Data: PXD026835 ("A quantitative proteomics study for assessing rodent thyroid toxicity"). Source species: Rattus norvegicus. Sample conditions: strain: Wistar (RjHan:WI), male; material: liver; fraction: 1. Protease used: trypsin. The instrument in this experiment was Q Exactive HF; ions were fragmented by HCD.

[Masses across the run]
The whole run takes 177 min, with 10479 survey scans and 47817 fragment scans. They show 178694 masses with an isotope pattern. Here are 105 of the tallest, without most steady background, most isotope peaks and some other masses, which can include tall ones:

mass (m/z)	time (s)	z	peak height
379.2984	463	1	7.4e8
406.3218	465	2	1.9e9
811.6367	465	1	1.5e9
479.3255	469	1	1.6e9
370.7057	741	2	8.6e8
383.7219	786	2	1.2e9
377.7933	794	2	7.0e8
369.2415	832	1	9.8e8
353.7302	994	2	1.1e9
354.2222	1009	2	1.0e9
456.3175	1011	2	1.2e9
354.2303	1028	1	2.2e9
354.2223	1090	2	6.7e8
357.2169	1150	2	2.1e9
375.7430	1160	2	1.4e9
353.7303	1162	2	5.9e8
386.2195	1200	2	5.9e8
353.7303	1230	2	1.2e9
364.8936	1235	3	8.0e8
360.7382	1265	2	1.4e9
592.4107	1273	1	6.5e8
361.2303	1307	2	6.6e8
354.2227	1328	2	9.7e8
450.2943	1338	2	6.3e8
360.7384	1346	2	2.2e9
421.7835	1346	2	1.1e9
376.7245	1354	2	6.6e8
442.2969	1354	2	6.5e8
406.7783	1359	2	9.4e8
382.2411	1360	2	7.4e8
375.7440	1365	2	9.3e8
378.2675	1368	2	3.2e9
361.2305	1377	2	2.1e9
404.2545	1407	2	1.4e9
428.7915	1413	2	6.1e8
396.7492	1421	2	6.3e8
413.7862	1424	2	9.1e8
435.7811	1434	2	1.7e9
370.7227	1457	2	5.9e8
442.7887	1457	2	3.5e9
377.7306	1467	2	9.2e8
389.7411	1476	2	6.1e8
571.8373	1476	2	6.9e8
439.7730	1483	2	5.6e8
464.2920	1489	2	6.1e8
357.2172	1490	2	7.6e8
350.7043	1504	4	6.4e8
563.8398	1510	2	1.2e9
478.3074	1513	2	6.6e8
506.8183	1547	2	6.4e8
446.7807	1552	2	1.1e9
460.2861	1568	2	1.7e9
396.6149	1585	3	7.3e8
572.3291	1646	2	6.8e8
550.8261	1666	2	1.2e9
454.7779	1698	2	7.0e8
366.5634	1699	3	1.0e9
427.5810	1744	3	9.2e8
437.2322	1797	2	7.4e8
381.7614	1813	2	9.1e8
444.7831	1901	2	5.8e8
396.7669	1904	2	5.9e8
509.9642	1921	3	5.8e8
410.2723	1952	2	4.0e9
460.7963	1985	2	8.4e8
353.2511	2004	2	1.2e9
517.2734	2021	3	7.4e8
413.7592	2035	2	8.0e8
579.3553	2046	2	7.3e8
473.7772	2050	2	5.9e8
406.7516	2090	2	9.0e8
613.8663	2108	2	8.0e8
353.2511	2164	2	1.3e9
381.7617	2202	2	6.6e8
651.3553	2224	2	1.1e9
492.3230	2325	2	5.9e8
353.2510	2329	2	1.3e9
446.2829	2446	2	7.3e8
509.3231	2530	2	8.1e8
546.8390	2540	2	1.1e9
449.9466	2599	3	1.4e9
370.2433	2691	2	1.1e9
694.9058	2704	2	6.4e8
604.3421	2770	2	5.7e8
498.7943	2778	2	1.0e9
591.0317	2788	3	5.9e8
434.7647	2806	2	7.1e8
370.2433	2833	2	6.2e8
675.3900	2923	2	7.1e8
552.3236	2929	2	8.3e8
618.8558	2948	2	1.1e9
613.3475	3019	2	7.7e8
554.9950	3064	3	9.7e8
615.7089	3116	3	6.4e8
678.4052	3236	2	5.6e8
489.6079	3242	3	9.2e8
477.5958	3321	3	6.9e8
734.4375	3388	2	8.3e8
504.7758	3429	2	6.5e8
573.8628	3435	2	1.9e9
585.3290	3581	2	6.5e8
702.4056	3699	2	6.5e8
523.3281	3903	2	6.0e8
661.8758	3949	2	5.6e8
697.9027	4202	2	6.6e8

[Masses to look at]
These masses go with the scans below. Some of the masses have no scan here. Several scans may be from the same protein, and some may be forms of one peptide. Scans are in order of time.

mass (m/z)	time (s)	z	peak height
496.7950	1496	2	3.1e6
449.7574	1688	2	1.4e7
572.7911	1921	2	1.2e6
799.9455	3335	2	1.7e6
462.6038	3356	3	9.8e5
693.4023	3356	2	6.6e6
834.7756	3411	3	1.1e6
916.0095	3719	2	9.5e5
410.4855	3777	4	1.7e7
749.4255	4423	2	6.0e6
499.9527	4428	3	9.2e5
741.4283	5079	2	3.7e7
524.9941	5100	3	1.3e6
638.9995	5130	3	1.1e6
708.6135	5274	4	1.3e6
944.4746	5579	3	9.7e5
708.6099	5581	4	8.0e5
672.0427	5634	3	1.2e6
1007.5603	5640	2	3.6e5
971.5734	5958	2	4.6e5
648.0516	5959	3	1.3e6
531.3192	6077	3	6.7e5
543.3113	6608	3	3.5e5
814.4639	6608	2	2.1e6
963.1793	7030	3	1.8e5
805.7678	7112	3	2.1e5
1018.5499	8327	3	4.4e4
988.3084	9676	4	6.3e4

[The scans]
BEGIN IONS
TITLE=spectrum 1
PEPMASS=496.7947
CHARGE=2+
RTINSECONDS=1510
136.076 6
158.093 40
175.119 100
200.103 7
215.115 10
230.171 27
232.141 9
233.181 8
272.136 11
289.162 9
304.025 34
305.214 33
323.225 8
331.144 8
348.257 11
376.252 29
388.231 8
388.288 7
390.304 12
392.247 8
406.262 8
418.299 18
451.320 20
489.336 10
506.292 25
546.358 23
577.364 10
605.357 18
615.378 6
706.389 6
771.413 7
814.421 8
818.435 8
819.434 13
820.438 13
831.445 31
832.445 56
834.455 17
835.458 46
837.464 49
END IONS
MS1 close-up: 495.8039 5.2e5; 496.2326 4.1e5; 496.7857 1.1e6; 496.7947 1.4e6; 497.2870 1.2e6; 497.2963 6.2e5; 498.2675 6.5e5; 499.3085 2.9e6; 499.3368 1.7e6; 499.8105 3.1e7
Leading candidate: [TMTpro]-SNVVGGR
Confidence in the match: 98%
Other candidates: none
Protein: Cytosolic endo-beta-N-acetylglucosaminidase (Engase, A6HL61)
Ions assigned: 175.119 (y(1)), 232.141 (y(2)), 289.162 (y(3)), 388.231 (y(4)), 392.247 (b(1)), 506.292 (b(2)), 605.357 (b(3)), 158.093 (y(1)-NH3), 215.115 (y(2)-NH3), 272.136 (y(3)-NH3), 577.364 (a(3)), 305.214 (tag ion)

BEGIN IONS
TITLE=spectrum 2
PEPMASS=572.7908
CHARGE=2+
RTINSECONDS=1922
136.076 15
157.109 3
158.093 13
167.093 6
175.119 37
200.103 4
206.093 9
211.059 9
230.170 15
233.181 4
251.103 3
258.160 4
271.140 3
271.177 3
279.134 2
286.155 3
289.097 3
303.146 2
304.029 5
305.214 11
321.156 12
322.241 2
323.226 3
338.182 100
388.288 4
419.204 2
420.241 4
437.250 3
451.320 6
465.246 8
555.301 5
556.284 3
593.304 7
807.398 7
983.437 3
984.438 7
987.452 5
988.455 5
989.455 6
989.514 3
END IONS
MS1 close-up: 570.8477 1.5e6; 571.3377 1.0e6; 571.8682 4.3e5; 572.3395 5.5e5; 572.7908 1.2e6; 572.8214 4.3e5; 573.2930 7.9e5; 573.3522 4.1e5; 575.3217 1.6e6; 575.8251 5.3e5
Leading candidate: no confident match

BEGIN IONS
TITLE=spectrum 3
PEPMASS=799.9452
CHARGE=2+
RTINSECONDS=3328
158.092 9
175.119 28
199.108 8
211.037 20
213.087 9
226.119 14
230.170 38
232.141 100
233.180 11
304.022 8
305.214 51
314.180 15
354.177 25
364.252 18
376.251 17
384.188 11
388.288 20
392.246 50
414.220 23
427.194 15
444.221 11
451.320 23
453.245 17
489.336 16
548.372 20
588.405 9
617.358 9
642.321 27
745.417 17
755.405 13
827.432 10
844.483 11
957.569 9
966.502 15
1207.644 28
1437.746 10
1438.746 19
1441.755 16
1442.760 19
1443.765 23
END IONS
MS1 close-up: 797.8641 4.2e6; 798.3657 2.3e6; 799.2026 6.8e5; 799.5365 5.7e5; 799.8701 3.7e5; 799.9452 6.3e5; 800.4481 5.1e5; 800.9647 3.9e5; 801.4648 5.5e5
Leading candidate: [TMTpro]-SPQQVLPTPDGR
Confidence in the match: 99%
Other candidates: none
Protein: NADPH:adrenodoxin oxidoreductase, mitochondrial (Fdxr, P56522)
Ions assigned: 175.119 (y(1)), 232.141 (y(2)), 444.221 (y(4)), 642.321 (y(6)), 755.405 (y(7)), 1207.644 (y(11)), 392.246 (b(1)), 617.358 (b(3)), 745.417 (b(4)), 844.483 (b(5)), 957.569 (b(6)), 158.092 (y(1)-NH3), 427.194 (y(4)-NH3), 364.252 (a(1)), 199.108 (int(PT)), 213.087 (int(PD)), 226.119 (int(PQ)), 354.177 (int(PQQ)), 453.245 (int(PQQV)), 305.214 (tag ion)

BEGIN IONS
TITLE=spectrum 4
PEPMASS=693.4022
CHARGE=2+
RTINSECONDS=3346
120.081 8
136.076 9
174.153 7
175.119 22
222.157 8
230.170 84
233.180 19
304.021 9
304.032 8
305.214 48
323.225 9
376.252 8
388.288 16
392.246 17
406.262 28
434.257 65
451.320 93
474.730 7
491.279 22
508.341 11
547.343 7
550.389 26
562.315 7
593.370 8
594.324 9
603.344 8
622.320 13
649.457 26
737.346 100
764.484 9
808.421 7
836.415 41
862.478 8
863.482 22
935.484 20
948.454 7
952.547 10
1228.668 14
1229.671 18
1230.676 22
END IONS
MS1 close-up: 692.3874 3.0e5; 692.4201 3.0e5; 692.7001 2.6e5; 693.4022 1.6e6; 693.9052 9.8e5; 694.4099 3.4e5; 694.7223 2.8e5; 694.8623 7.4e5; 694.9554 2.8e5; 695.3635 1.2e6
Leading candidate: [TMTpro]-EGMDVVK[TMTpro]
Confidence in the match: 99%
Other candidates: none
Protein: Peptidyl-prolyl cis-trans isomerase F, mitochondrial (Ppif, P29117)
Ions assigned: 451.320 (y(1)), 550.389 (y(2)), 649.457 (y(3)), 764.484 (y(4)), 952.547 (y(6)), 434.257 (b(1)), 491.279 (b(2)), 622.320 (b(3)), 737.346 (b(4)), 836.415 (b(5)), 935.484 (b(6)), 406.262 (a(1)), 594.324 (a(3)), 808.421 (a(5)), 305.214 (tag ion)

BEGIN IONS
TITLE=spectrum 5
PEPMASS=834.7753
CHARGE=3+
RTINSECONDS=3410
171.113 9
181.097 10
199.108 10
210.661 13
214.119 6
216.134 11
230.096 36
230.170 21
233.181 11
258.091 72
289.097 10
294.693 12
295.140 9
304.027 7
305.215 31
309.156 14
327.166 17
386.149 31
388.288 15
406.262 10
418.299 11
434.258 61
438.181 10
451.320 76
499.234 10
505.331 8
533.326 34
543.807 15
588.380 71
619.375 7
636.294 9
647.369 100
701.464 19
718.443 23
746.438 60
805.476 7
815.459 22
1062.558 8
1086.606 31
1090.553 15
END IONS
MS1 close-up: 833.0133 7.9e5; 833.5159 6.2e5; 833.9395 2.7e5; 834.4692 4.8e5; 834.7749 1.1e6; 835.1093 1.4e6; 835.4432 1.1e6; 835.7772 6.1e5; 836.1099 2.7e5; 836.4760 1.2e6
Leading candidate: [TMTpro]-EVNVSPC[Carbamidomethyl]PTQPC[Carbamidomethyl]QLHK[TMTpro]
Confidence in the match: 99%
Other candidates: none
Protein: NPC intracellular cholesterol transporter 2 (Npc2, F7FJQ3)
Ions assigned: 451.320 (y(1)), 588.380 (y(2)), 294.693 (y(2)++), 701.464 (y(3)), 1086.606 (y(6)), 543.807 (y(6)++), 434.258 (b(1)), 533.326 (b(2)), 647.369 (b(3)), 746.438 (b(4)), 1090.553 (b(7)), 815.459 (b(5)-H2O), 406.262 (a(1)), 505.331 (a(2)), 619.375 (a(3)), 718.443 (a(4)), 1062.558 (a(7)), 171.113 (int(PT-CO)), 181.097 (int(PT-H2O)), 199.108 (int(PT)), 214.119 (int(VN)), 230.096 (int(PC[Carbamidomethyl]-CO)), 258.091 (int(PC[Carbamidomethyl])), 289.097 (int(C[Carbamidomethyl]Q)), 309.156 (int(PTQ-H2O)), 327.166 (int(PTQ)), 386.149 (int(QPC[Carbamidomethyl])), 499.234 (int(PC[Carbamidomethyl]QL)), 636.294 (int(PC[Carbamidomethyl]QLH)), 305.215 (tag ion)

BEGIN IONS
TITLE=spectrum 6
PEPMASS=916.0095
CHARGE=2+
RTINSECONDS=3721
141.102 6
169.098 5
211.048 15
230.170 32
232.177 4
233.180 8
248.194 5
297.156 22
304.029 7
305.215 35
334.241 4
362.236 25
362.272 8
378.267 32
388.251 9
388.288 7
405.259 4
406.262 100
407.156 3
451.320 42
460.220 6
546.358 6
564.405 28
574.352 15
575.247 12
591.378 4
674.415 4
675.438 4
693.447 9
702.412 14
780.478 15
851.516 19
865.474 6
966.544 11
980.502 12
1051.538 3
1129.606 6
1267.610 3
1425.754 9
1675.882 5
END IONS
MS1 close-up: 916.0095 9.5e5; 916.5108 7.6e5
Leading candidate: [TMTpro]-TPAQYDASELK[TMTpro]
Confidence in the match: 99%
Other candidates: none
Protein: Annexin A2 (Anxa2, Q07936)
Ions assigned: 451.320 (y(1)), 564.405 (y(2)), 693.447 (y(3)), 780.478 (y(4)), 851.516 (y(5)), 966.544 (y(6)), 1129.606 (y(7)), 1425.754 (y(10)), 406.262 (b(1)), 574.352 (b(3)), 702.412 (b(4)), 865.474 (b(5)), 980.502 (b(6)), 1051.538 (b(7)), 1267.610 (b(9)), 675.438 (y(3)-H2O), 378.267 (a(1)), 546.358 (a(3)), 674.415 (a(4)), 141.102 (int(PA-CO)), 169.098 (int(PA)), 297.156 (int(PAQ)), 407.156 (int(QYD)), 460.220 (int(PAQY)), 575.247 (int(PAQYD)), 305.215 (tag ion)

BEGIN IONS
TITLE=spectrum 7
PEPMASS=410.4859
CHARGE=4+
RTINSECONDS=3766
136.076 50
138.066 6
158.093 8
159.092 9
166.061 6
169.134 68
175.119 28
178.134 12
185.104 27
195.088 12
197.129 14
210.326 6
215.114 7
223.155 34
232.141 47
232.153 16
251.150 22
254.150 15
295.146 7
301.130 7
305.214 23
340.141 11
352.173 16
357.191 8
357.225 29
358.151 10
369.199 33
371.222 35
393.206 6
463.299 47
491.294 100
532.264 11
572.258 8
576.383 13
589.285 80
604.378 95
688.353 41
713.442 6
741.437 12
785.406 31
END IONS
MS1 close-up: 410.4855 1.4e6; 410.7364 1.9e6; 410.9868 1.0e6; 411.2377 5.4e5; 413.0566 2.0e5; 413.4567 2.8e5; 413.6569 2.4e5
Leading candidate: unknown

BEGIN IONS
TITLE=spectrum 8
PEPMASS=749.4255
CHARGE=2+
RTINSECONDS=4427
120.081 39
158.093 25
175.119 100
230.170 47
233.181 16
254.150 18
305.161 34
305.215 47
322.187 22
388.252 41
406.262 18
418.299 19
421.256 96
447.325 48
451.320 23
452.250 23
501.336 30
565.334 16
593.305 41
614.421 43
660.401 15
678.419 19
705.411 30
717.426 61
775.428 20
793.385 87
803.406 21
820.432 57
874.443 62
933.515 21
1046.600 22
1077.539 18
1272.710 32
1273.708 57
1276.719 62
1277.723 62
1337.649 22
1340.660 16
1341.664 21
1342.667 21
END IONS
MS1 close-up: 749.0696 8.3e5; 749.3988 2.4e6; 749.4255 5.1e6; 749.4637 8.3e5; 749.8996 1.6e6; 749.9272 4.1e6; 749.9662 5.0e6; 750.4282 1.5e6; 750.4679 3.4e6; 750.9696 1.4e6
Leading candidate: [TMTpro]-M[Oxidation]LLHQRSHR
Confidence in the match: 98%
Other candidates: none
Protein: Zinc finger protein 467 (Znf467, Q5RJR4)
Ions assigned: 175.119 (y(1)), 820.432 (y(6)), 933.515 (y(7)), 1046.600 (y(8)), 452.250 (b(1)), 565.334 (b(2)), 678.419 (b(3)), 158.093 (y(1)-NH3), 803.406 (y(6)-NH3), 501.336 (b(2)-CH4SO), 614.421 (b(3)-CH4SO), 717.426 (parent-CH4SO++), 305.215 (tag ion)
Probable co-eluting peptide: [TMTpro]-TLADAEGDVFR/2 at m/z 749.40, with 322.187 (y(2)), 421.256 (y(3)), 593.305 (y(5)), 705.411 (b(4)), 793.385 (y(7)), 1077.539 (b(8))

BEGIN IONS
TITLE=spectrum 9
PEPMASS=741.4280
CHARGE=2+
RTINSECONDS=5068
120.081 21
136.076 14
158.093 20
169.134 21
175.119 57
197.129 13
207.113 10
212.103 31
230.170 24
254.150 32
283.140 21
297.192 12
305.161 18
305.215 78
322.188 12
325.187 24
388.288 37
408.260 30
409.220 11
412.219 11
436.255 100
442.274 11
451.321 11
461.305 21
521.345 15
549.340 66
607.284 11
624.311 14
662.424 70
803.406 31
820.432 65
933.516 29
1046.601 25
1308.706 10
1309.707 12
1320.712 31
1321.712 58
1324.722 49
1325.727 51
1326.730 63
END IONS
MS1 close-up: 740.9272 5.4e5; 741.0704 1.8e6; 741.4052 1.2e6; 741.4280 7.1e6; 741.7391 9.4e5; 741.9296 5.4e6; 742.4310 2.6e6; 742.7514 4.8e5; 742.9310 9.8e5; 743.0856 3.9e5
Relative to scan 8, the neutral mass is about 16.00 Da lighter. The peaks in common include scan 8's y(1), y(6), y(7) and y(8). Moved by the same mass: that scan's b(1) to 436.255, b(2) to 549.340, b(3) to 662.424.
Leading candidate: [TMTpro]-MLLHQRSHR
Confidence in the match: 95%
Other candidates: none
Protein: Zinc finger protein 467 (Znf467, Q5RJR4)
Ions assigned: 175.119 (y(1)), 820.432 (y(6)), 933.516 (y(7)), 1046.601 (y(8)), 436.255 (b(1)), 549.340 (b(2)), 662.424 (b(3)), 158.093 (y(1)-NH3), 803.406 (y(6)-NH3), 408.260 (a(1)), 521.345 (a(2)), 305.215 (tag ion)

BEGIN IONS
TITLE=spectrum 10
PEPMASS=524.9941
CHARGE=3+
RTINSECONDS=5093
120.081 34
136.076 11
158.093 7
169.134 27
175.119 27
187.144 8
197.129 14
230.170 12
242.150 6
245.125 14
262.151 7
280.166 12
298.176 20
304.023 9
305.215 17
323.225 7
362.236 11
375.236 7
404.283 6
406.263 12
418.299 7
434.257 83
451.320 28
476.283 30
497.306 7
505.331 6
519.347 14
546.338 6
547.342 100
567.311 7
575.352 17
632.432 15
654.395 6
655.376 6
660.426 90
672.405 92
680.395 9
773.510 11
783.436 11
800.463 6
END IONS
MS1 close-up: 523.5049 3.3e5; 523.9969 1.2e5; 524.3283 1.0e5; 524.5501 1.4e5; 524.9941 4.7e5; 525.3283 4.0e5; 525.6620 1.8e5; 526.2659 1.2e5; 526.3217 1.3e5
Leading candidate: [TMTpro]-ELLLQPVTISR
Confidence in the match: 99%
Other candidates: none
Protein: Actin related protein 2/3 complex, subunit 4 (Arpc4, A0ABZ3NNN1)
Ions assigned: 175.119 (y(1)), 262.151 (y(2)), 375.236 (y(3)), 476.283 (y(4)), 575.352 (y(5)), 672.405 (y(6)), 800.463 (y(7)), 434.257 (b(1)), 547.342 (b(2)), 660.426 (b(3)), 773.510 (b(4)), 158.093 (y(1)-NH3), 245.125 (y(2)-NH3), 654.395 (y(6)-H2O), 655.376 (y(6)-NH3), 783.436 (y(7)-NH3), 406.263 (a(1)), 519.347 (a(2)), 632.432 (a(3)), 169.134 (int(PV-CO)), 197.129 (int(PV)), 242.150 (int(LQ)), 280.166 (int(PVT-H2O)), 298.176 (int(PVT)), 305.215 (tag ion)

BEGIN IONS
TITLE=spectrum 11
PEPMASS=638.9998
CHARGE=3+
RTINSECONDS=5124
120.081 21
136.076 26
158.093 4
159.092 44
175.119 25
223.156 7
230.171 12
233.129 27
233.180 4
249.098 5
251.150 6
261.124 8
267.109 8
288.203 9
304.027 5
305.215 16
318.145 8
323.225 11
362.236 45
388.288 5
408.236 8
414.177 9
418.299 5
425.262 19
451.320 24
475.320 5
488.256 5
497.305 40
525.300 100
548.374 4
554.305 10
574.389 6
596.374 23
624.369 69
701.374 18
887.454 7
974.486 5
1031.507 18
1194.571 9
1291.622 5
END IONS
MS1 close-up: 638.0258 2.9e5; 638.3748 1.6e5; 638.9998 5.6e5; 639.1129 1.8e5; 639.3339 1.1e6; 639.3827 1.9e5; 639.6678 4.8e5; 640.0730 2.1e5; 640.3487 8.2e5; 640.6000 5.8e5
Leading candidate: [TMTpro]-GYVPYGSWFEHIR
Confidence in the match: 99%
Other candidates: none
Protein: Sulfotransferase 2A6 (Sult2a6, P22789)
Ions assigned: 175.119 (y(1)), 288.203 (y(2)), 425.262 (y(3)), 554.305 (y(4)), 701.374 (y(5)), 887.454 (y(6)), 974.486 (y(7)), 1031.507 (y(8)), 1194.571 (y(9)), 1291.622 (y(10)), 362.236 (b(1)), 525.300 (b(2)), 624.369 (b(3)), 158.093 (y(1)-NH3), 408.236 (y(3)-NH3), 497.305 (a(2)), 596.374 (a(3)), 223.156 (int(HI-CO)), 233.129 (int(PY-CO)), 249.098 (int(EH-H2O)), 251.150 (int(HI)), 261.124 (int(PY)), 267.109 (int(EH)), 318.145 (int(PYG)), 414.177 (int(FEH)), 120.081 (immonium F), 136.076 (immonium Y), 159.092 (immonium W), 305.215 (tag ion)

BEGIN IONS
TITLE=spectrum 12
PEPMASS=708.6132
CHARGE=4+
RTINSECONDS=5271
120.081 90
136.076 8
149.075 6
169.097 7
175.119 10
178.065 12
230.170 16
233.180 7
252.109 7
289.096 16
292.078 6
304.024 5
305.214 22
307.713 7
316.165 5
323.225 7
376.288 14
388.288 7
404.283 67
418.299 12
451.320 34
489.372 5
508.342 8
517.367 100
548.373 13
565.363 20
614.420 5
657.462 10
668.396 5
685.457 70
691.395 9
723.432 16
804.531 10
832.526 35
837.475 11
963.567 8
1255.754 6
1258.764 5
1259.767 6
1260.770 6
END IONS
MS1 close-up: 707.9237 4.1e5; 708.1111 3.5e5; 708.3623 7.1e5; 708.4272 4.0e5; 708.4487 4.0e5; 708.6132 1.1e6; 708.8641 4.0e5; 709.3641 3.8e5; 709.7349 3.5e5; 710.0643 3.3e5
Leading candidate: [TMTpro]-VIPAFMC[Carbamidomethyl]QAGDFTNHNGTGGK[TMTpro] picked at isotope +1
Confidence in the match: 98%
Other candidates: none
Protein: Peptidyl-prolyl cis-trans isomerase F, mitochondrial (Ppif, P29117)
Ions assigned: 451.320 (y(1)), 508.342 (y(2)), 565.363 (y(3)), 723.432 (y(5)), 837.475 (y(6)), 404.283 (b(1)), 517.367 (b(2)), 614.420 (b(3)), 685.457 (b(4)), 832.526 (b(5)), 963.567 (b(6)), 376.288 (a(1)), 489.372 (a(2)), 657.462 (a(4)), 804.531 (a(5)), 169.097 (int(PA)), 252.109 (int(NH)), 289.096 (int(C[Carbamidomethyl]Q)), 292.078 (int(MC[Carbamidomethyl])), 316.165 (int(PAF)), 120.081 (immonium F), 305.214 (tag ion)

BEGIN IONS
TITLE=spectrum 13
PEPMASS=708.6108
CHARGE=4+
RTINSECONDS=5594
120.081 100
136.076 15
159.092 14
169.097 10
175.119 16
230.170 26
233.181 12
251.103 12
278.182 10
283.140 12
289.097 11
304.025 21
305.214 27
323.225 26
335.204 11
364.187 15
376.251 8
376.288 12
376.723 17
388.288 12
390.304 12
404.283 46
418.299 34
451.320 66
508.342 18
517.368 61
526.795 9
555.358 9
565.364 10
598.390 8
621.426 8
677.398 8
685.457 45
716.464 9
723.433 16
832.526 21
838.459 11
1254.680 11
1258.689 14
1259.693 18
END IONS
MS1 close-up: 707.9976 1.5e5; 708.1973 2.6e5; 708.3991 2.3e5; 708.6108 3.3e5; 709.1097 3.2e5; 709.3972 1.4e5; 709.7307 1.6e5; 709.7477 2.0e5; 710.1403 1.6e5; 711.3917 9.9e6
Leading candidate: [TMTpro]-VIPAFMC[Carbamidomethyl]QAGDFTNHN[Deamidated]GTGGK[TMTpro]
Confidence in the match: 85%
Other candidates: none
Protein: Peptidyl-prolyl cis-trans isomerase F, mitochondrial (Ppif, P29117)
Ions assigned: 451.320 (y(1)), 508.342 (y(2)), 565.364 (y(3)), 723.433 (y(5)), 838.459 (y(6)), 404.283 (b(1)), 517.368 (b(2)), 685.457 (b(4)), 832.526 (b(5)), 376.288 (a(1)), 169.097 (int(PA)), 289.097 (int(C[Carbamidomethyl]Q)), 120.081 (immonium F), 305.214 (tag ion)

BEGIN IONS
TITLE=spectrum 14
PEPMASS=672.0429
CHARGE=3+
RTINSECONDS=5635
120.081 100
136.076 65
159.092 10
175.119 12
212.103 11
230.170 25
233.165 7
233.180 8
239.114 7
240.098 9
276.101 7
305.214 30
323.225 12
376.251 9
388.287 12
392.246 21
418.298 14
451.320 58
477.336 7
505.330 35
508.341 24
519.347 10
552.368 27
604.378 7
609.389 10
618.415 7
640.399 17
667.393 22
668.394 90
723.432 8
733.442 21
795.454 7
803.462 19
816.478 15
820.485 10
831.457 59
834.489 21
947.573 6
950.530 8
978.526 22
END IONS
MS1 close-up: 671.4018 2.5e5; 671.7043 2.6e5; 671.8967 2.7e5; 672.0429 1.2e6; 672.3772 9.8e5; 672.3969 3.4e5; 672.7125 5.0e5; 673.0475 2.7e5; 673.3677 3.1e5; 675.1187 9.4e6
Leading candidate: [TMTpro]-SLYYFIQQDTK[TMTpro]
Confidence in the match: 99%
Other candidates: none
Protein: Annexin A2 (Anxa2, Q07936)
Ions assigned: 451.320 (y(1)), 552.368 (y(2)), 667.393 (y(3)), 795.454 (y(4)), 392.246 (b(1)), 505.330 (b(2)), 668.394 (b(3)), 831.457 (b(4)), 978.526 (b(5)), 477.336 (a(2)), 640.399 (a(3)), 803.462 (a(4)), 950.530 (a(5)), 120.081 (immonium F), 136.076 (immonium Y), 305.214 (tag ion)
Probable co-eluting peptide: [TMTpro]-LTVDTIFVPNTGK[TMTpro]/3 at m/z 671.73, with 508.341 (y(2)), 519.347 (b(2)), 609.389 (y(3)), 618.415 (b(3)), 723.432 (y(4)), 733.442 (b(4)), 820.485 (y(5)), 834.489 (b(5)), 947.573 (b(6))

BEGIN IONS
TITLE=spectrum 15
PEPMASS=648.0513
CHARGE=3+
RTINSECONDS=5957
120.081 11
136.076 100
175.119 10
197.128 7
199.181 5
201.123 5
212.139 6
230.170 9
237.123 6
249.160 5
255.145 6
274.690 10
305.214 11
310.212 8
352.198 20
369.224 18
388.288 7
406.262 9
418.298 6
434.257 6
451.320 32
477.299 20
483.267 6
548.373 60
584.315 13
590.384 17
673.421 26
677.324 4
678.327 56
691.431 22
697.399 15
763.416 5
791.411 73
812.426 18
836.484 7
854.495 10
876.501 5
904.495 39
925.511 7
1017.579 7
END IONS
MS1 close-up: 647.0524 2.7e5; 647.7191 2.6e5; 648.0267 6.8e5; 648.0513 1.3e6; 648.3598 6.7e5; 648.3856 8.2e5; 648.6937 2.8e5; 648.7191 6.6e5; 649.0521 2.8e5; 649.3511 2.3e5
Leading candidate: [TMTpro]-EEDLILLTYPK[TMTpro]
Confidence in the match: 95%
Other candidates: none
Protein: Sulfotransferase 2A6 (Sult2a6, P22789)
Ions assigned: 451.320 (y(1)), 548.373 (y(2)), 274.690 (y(2)++), 434.257 (b(1)), 678.327 (b(3)), 791.411 (b(4)), 904.495 (b(5)), 1017.579 (b(6)), 406.262 (a(1)), 763.416 (a(4)), 876.501 (a(5)), 136.076 (immonium Y), 305.214 (tag ion)
Probable co-eluting peptide: [TMTpro]-TALTYYLDITNPPR/3 at m/z 648.03, with 175.119 (y(1)), 369.224 (y(3)), 477.299 (b(2)), 483.267 (y(4)), 584.315 (y(5)), 590.384 (b(3)), 691.431 (b(4)), 697.399 (y(6)), 812.426 (y(7)), 854.495 (b(5)), 925.511 (y(8))

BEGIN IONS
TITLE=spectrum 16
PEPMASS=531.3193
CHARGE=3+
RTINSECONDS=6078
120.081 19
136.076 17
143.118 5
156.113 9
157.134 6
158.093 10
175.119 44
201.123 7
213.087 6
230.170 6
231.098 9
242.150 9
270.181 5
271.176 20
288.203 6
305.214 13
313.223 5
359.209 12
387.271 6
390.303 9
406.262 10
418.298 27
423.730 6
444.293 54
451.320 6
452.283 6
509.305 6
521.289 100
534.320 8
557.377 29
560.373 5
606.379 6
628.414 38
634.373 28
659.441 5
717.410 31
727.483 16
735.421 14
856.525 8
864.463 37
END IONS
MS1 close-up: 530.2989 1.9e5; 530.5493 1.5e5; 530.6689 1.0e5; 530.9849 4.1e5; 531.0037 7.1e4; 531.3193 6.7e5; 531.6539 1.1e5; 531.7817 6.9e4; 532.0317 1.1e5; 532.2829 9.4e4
Leading candidate: [TMTpro]-TDITEVALGVLR picked at isotope +1
Confidence in the match: 99%
Other candidates: none
Protein: NADPH:adrenodoxin oxidoreductase, mitochondrial (Fdxr, P56522)
Ions assigned: 175.119 (y(1)), 288.203 (y(2)), 387.271 (y(3)), 444.293 (y(4)), 557.377 (y(5)), 628.414 (y(6)), 727.483 (y(7)), 856.525 (y(8)), 406.262 (b(1)), 521.289 (b(2)), 634.373 (b(3)), 735.421 (b(4)), 864.463 (b(5)), 158.093 (y(1)-NH3), 271.176 (y(2)-NH3), 717.410 (b(4)-H2O), 606.379 (a(3)), 213.087 (int(TE-H2O)), 231.098 (int(TE)), 242.150 (int(ALG)), 270.181 (int(LGV)), 305.214 (tag ion)

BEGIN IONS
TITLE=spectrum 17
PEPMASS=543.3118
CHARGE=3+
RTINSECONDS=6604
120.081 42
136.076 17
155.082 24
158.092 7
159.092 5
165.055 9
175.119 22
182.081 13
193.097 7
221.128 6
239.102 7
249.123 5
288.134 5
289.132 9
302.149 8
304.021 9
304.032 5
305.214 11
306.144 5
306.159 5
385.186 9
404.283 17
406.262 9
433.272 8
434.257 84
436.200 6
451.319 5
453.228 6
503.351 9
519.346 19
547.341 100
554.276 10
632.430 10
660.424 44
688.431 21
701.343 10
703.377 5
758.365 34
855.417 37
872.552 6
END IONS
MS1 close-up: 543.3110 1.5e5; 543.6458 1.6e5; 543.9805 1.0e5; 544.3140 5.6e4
Leading candidate: [TMTpro]-ELILPGFTFMR
Confidence in the match: 99%
Other candidates: none
Protein: Sulfotransferase 2A6 (Sult2a6, P22789)
Ions assigned: 175.119 (y(1)), 306.159 (y(2)), 453.228 (y(3)), 554.276 (y(4)), 701.343 (y(5)), 758.365 (y(6)), 855.417 (y(7)), 434.257 (b(1)), 547.341 (b(2)), 660.424 (b(3)), 158.092 (y(1)-NH3), 289.132 (y(2)-NH3), 436.200 (y(3)-NH3), 406.262 (a(1)), 519.346 (a(2)), 632.430 (a(3)), 155.082 (int(PG)), 221.128 (int(FT-CO)), 249.123 (int(FT)), 288.134 (int(GFT-H2O)), 302.149 (int(PGF)), 306.144 (int(GFT)), 120.081 (immonium F), 305.214 (tag ion)

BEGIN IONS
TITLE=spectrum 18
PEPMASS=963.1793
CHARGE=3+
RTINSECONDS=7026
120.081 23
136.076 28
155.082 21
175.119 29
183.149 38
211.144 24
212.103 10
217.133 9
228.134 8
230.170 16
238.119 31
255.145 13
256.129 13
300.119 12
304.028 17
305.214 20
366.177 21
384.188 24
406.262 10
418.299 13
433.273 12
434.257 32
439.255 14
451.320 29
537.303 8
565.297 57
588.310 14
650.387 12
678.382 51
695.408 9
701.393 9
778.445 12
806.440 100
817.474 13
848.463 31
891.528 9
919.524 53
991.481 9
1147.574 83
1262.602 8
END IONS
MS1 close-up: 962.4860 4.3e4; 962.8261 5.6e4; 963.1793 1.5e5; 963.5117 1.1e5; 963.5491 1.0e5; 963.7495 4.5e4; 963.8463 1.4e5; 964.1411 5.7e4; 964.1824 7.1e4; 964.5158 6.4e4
Leading candidate: [TMTpro]-EMIQLPGTQPILDPSDFLGLQDR
Confidence in the match: 99%
Other candidates: none
Protein: NADPH:adrenodoxin oxidoreductase, mitochondrial (Fdxr, P56522)
Ions assigned: 175.119 (y(1)), 588.310 (y(5)), 701.393 (y(6)), 848.463 (y(7)), 1147.574 (y(10)), 1262.602 (y(11)), 434.257 (b(1)), 565.297 (b(2)), 678.382 (b(3)), 806.440 (b(4)), 919.524 (b(5)), 406.262 (a(1)), 537.303 (a(2)), 650.387 (a(3)), 778.445 (a(4)), 891.528 (a(5)), 155.082 (int(PG)), 183.149 (int(LP-CO)), 211.144 (int(LP)), 238.119 (int(PGT-H2O)), 256.129 (int(PGT)), 300.119 (int(DPS)), 384.188 (int(PGTQ)), 439.255 (int(PILD)), 120.081 (immonium F), 305.214 (tag ion)

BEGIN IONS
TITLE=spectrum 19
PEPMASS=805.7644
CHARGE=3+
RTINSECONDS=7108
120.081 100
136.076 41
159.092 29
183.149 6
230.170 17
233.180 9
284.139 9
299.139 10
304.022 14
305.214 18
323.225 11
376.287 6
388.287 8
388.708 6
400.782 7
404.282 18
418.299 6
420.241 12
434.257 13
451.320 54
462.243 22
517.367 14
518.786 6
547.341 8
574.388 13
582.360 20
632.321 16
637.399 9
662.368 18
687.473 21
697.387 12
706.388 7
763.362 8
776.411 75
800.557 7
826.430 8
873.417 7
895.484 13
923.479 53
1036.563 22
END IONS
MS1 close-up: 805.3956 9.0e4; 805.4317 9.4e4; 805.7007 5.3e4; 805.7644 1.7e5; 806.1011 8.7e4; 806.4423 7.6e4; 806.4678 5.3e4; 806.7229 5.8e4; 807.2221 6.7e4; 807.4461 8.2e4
Leading candidate: [TMTpro]-ELDNFLLLYYEDMK[TMTpro] picked at isotope +1
Confidence in the match: 99%
Other candidates: none
Protein: Sulfotransferase 2A6 (Sult2a6, P22789)
Ions assigned: 451.320 (y(1)), 582.360 (y(2)), 697.387 (y(3)), 826.430 (y(4)), 434.257 (b(1)), 547.341 (b(2)), 662.368 (b(3)), 776.411 (b(4)), 923.479 (b(5)), 1036.563 (b(6)), 895.484 (a(5)), 120.081 (immonium F), 136.076 (immonium Y), 305.214 (tag ion)

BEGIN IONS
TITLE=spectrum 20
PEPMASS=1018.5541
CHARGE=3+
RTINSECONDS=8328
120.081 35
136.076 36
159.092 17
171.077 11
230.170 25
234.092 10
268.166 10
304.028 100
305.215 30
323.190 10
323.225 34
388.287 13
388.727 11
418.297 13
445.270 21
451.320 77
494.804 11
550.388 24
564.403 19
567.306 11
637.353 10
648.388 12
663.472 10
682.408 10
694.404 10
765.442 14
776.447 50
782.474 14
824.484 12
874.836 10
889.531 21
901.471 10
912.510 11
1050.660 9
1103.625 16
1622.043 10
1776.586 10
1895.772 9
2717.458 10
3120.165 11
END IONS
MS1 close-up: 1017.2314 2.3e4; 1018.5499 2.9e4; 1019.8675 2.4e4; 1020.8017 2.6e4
Leading candidate: none found

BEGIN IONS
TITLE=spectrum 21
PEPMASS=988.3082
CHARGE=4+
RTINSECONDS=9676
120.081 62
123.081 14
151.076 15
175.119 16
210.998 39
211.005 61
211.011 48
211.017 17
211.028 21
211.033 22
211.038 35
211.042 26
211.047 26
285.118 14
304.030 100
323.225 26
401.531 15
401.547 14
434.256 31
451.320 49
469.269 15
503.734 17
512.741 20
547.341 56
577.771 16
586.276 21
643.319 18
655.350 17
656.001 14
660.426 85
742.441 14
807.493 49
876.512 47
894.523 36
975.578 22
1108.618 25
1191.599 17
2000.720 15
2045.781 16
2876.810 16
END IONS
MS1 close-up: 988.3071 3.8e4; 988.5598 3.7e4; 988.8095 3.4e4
Leading candidate: not identified

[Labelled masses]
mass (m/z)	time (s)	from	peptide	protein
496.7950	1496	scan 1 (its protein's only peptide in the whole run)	[TMTpro]-SNVVGGR	Engase (rests on one peptide)
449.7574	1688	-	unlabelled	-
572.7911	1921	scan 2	unlabelled	-
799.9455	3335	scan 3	[TMTpro]-SPQQVLPTPDGR	Fdxr
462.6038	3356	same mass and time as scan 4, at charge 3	[TMTpro]-EGMDVVK[TMTpro]	Ppif
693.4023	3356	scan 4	[TMTpro]-EGMDVVK[TMTpro]	Ppif
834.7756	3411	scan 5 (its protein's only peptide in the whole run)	[TMTpro]-EVNVSPC[Carbamidomethyl]PTQPC[Carbamidomethyl]QLHK[TMTpro]	Npc2 (rests on one peptide)
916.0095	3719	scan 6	[TMTpro]-TPAQYDASELK[TMTpro]	Anxa2
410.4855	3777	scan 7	unlabelled	-
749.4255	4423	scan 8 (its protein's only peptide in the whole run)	[TMTpro]-M[Oxidation]LLHQRSHR	Znf467 (rests on one peptide)
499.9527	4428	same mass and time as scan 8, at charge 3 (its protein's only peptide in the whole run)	[TMTpro]-M[Oxidation]LLHQRSHR	Znf467 (rests on one peptide)
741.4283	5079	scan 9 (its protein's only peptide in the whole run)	[TMTpro]-MLLHQRSHR	Znf467 (rests on one peptide)
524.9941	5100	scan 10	[TMTpro]-ELLLQPVTISR	Arpc4
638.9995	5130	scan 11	[TMTpro]-GYVPYGSWFEHIR	Sult2a6
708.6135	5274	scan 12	[TMTpro]-VIPAFMC[Carbamidomethyl]QAGDFTNHNGTGGK[TMTpro] picked at isotope +1	Ppif
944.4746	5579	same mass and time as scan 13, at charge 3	[TMTpro]-VIPAFMC[Carbamidomethyl]QAGDFTNHN[Deamidated]GTGGK[TMTpro]	Ppif
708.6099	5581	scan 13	[TMTpro]-VIPAFMC[Carbamidomethyl]QAGDFTNHN[Deamidated]GTGGK[TMTpro]	Ppif
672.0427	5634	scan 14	[TMTpro]-SLYYFIQQDTK[TMTpro]	Anxa2
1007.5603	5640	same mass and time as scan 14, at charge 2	[TMTpro]-SLYYFIQQDTK[TMTpro]	Anxa2
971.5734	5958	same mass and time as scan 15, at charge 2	[TMTpro]-EEDLILLTYPK[TMTpro]	Sult2a6
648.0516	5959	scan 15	[TMTpro]-EEDLILLTYPK[TMTpro]	Sult2a6
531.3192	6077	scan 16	[TMTpro]-TDITEVALGVLR picked at isotope +1	Fdxr
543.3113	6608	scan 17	[TMTpro]-ELILPGFTFMR	Sult2a6
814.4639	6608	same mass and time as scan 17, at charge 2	[TMTpro]-ELILPGFTFMR	Sult2a6
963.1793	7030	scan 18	[TMTpro]-EMIQLPGTQPILDPSDFLGLQDR	Fdxr
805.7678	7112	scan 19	[TMTpro]-ELDNFLLLYYEDMK[TMTpro] picked at isotope +1	Sult2a6
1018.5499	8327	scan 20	unlabelled	-
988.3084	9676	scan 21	unlabelled	-

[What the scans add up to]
- Scans 3, 16 and 18: 3 peptides of NADPH:adrenodoxin oxidoreductase, mitochondrial (Fdxr, P56522). These scans cover residues 208-219, 246-268 and 313-324 of its 494 residues.
- Scans 4, 12 and 13: 2 peptides of Peptidyl-prolyl cis-trans isomerase F, mitochondrial (Ppif, P29117). These scans cover residues 97-117 and 175-181 of its 206 residues.
- Scans 6 and 14: 2 peptides of Annexin A2 (Anxa2, Q07936). These scans cover residues 105-115 and 314-324 of its 339 residues.
- Scans 11, 15, 17 and 19: 4 peptides of Sulfotransferase 2A6 (Sult2a6, P22789). These scans cover residues 33-43, 155-167, 174-187 and 236-246 of its 284 residues.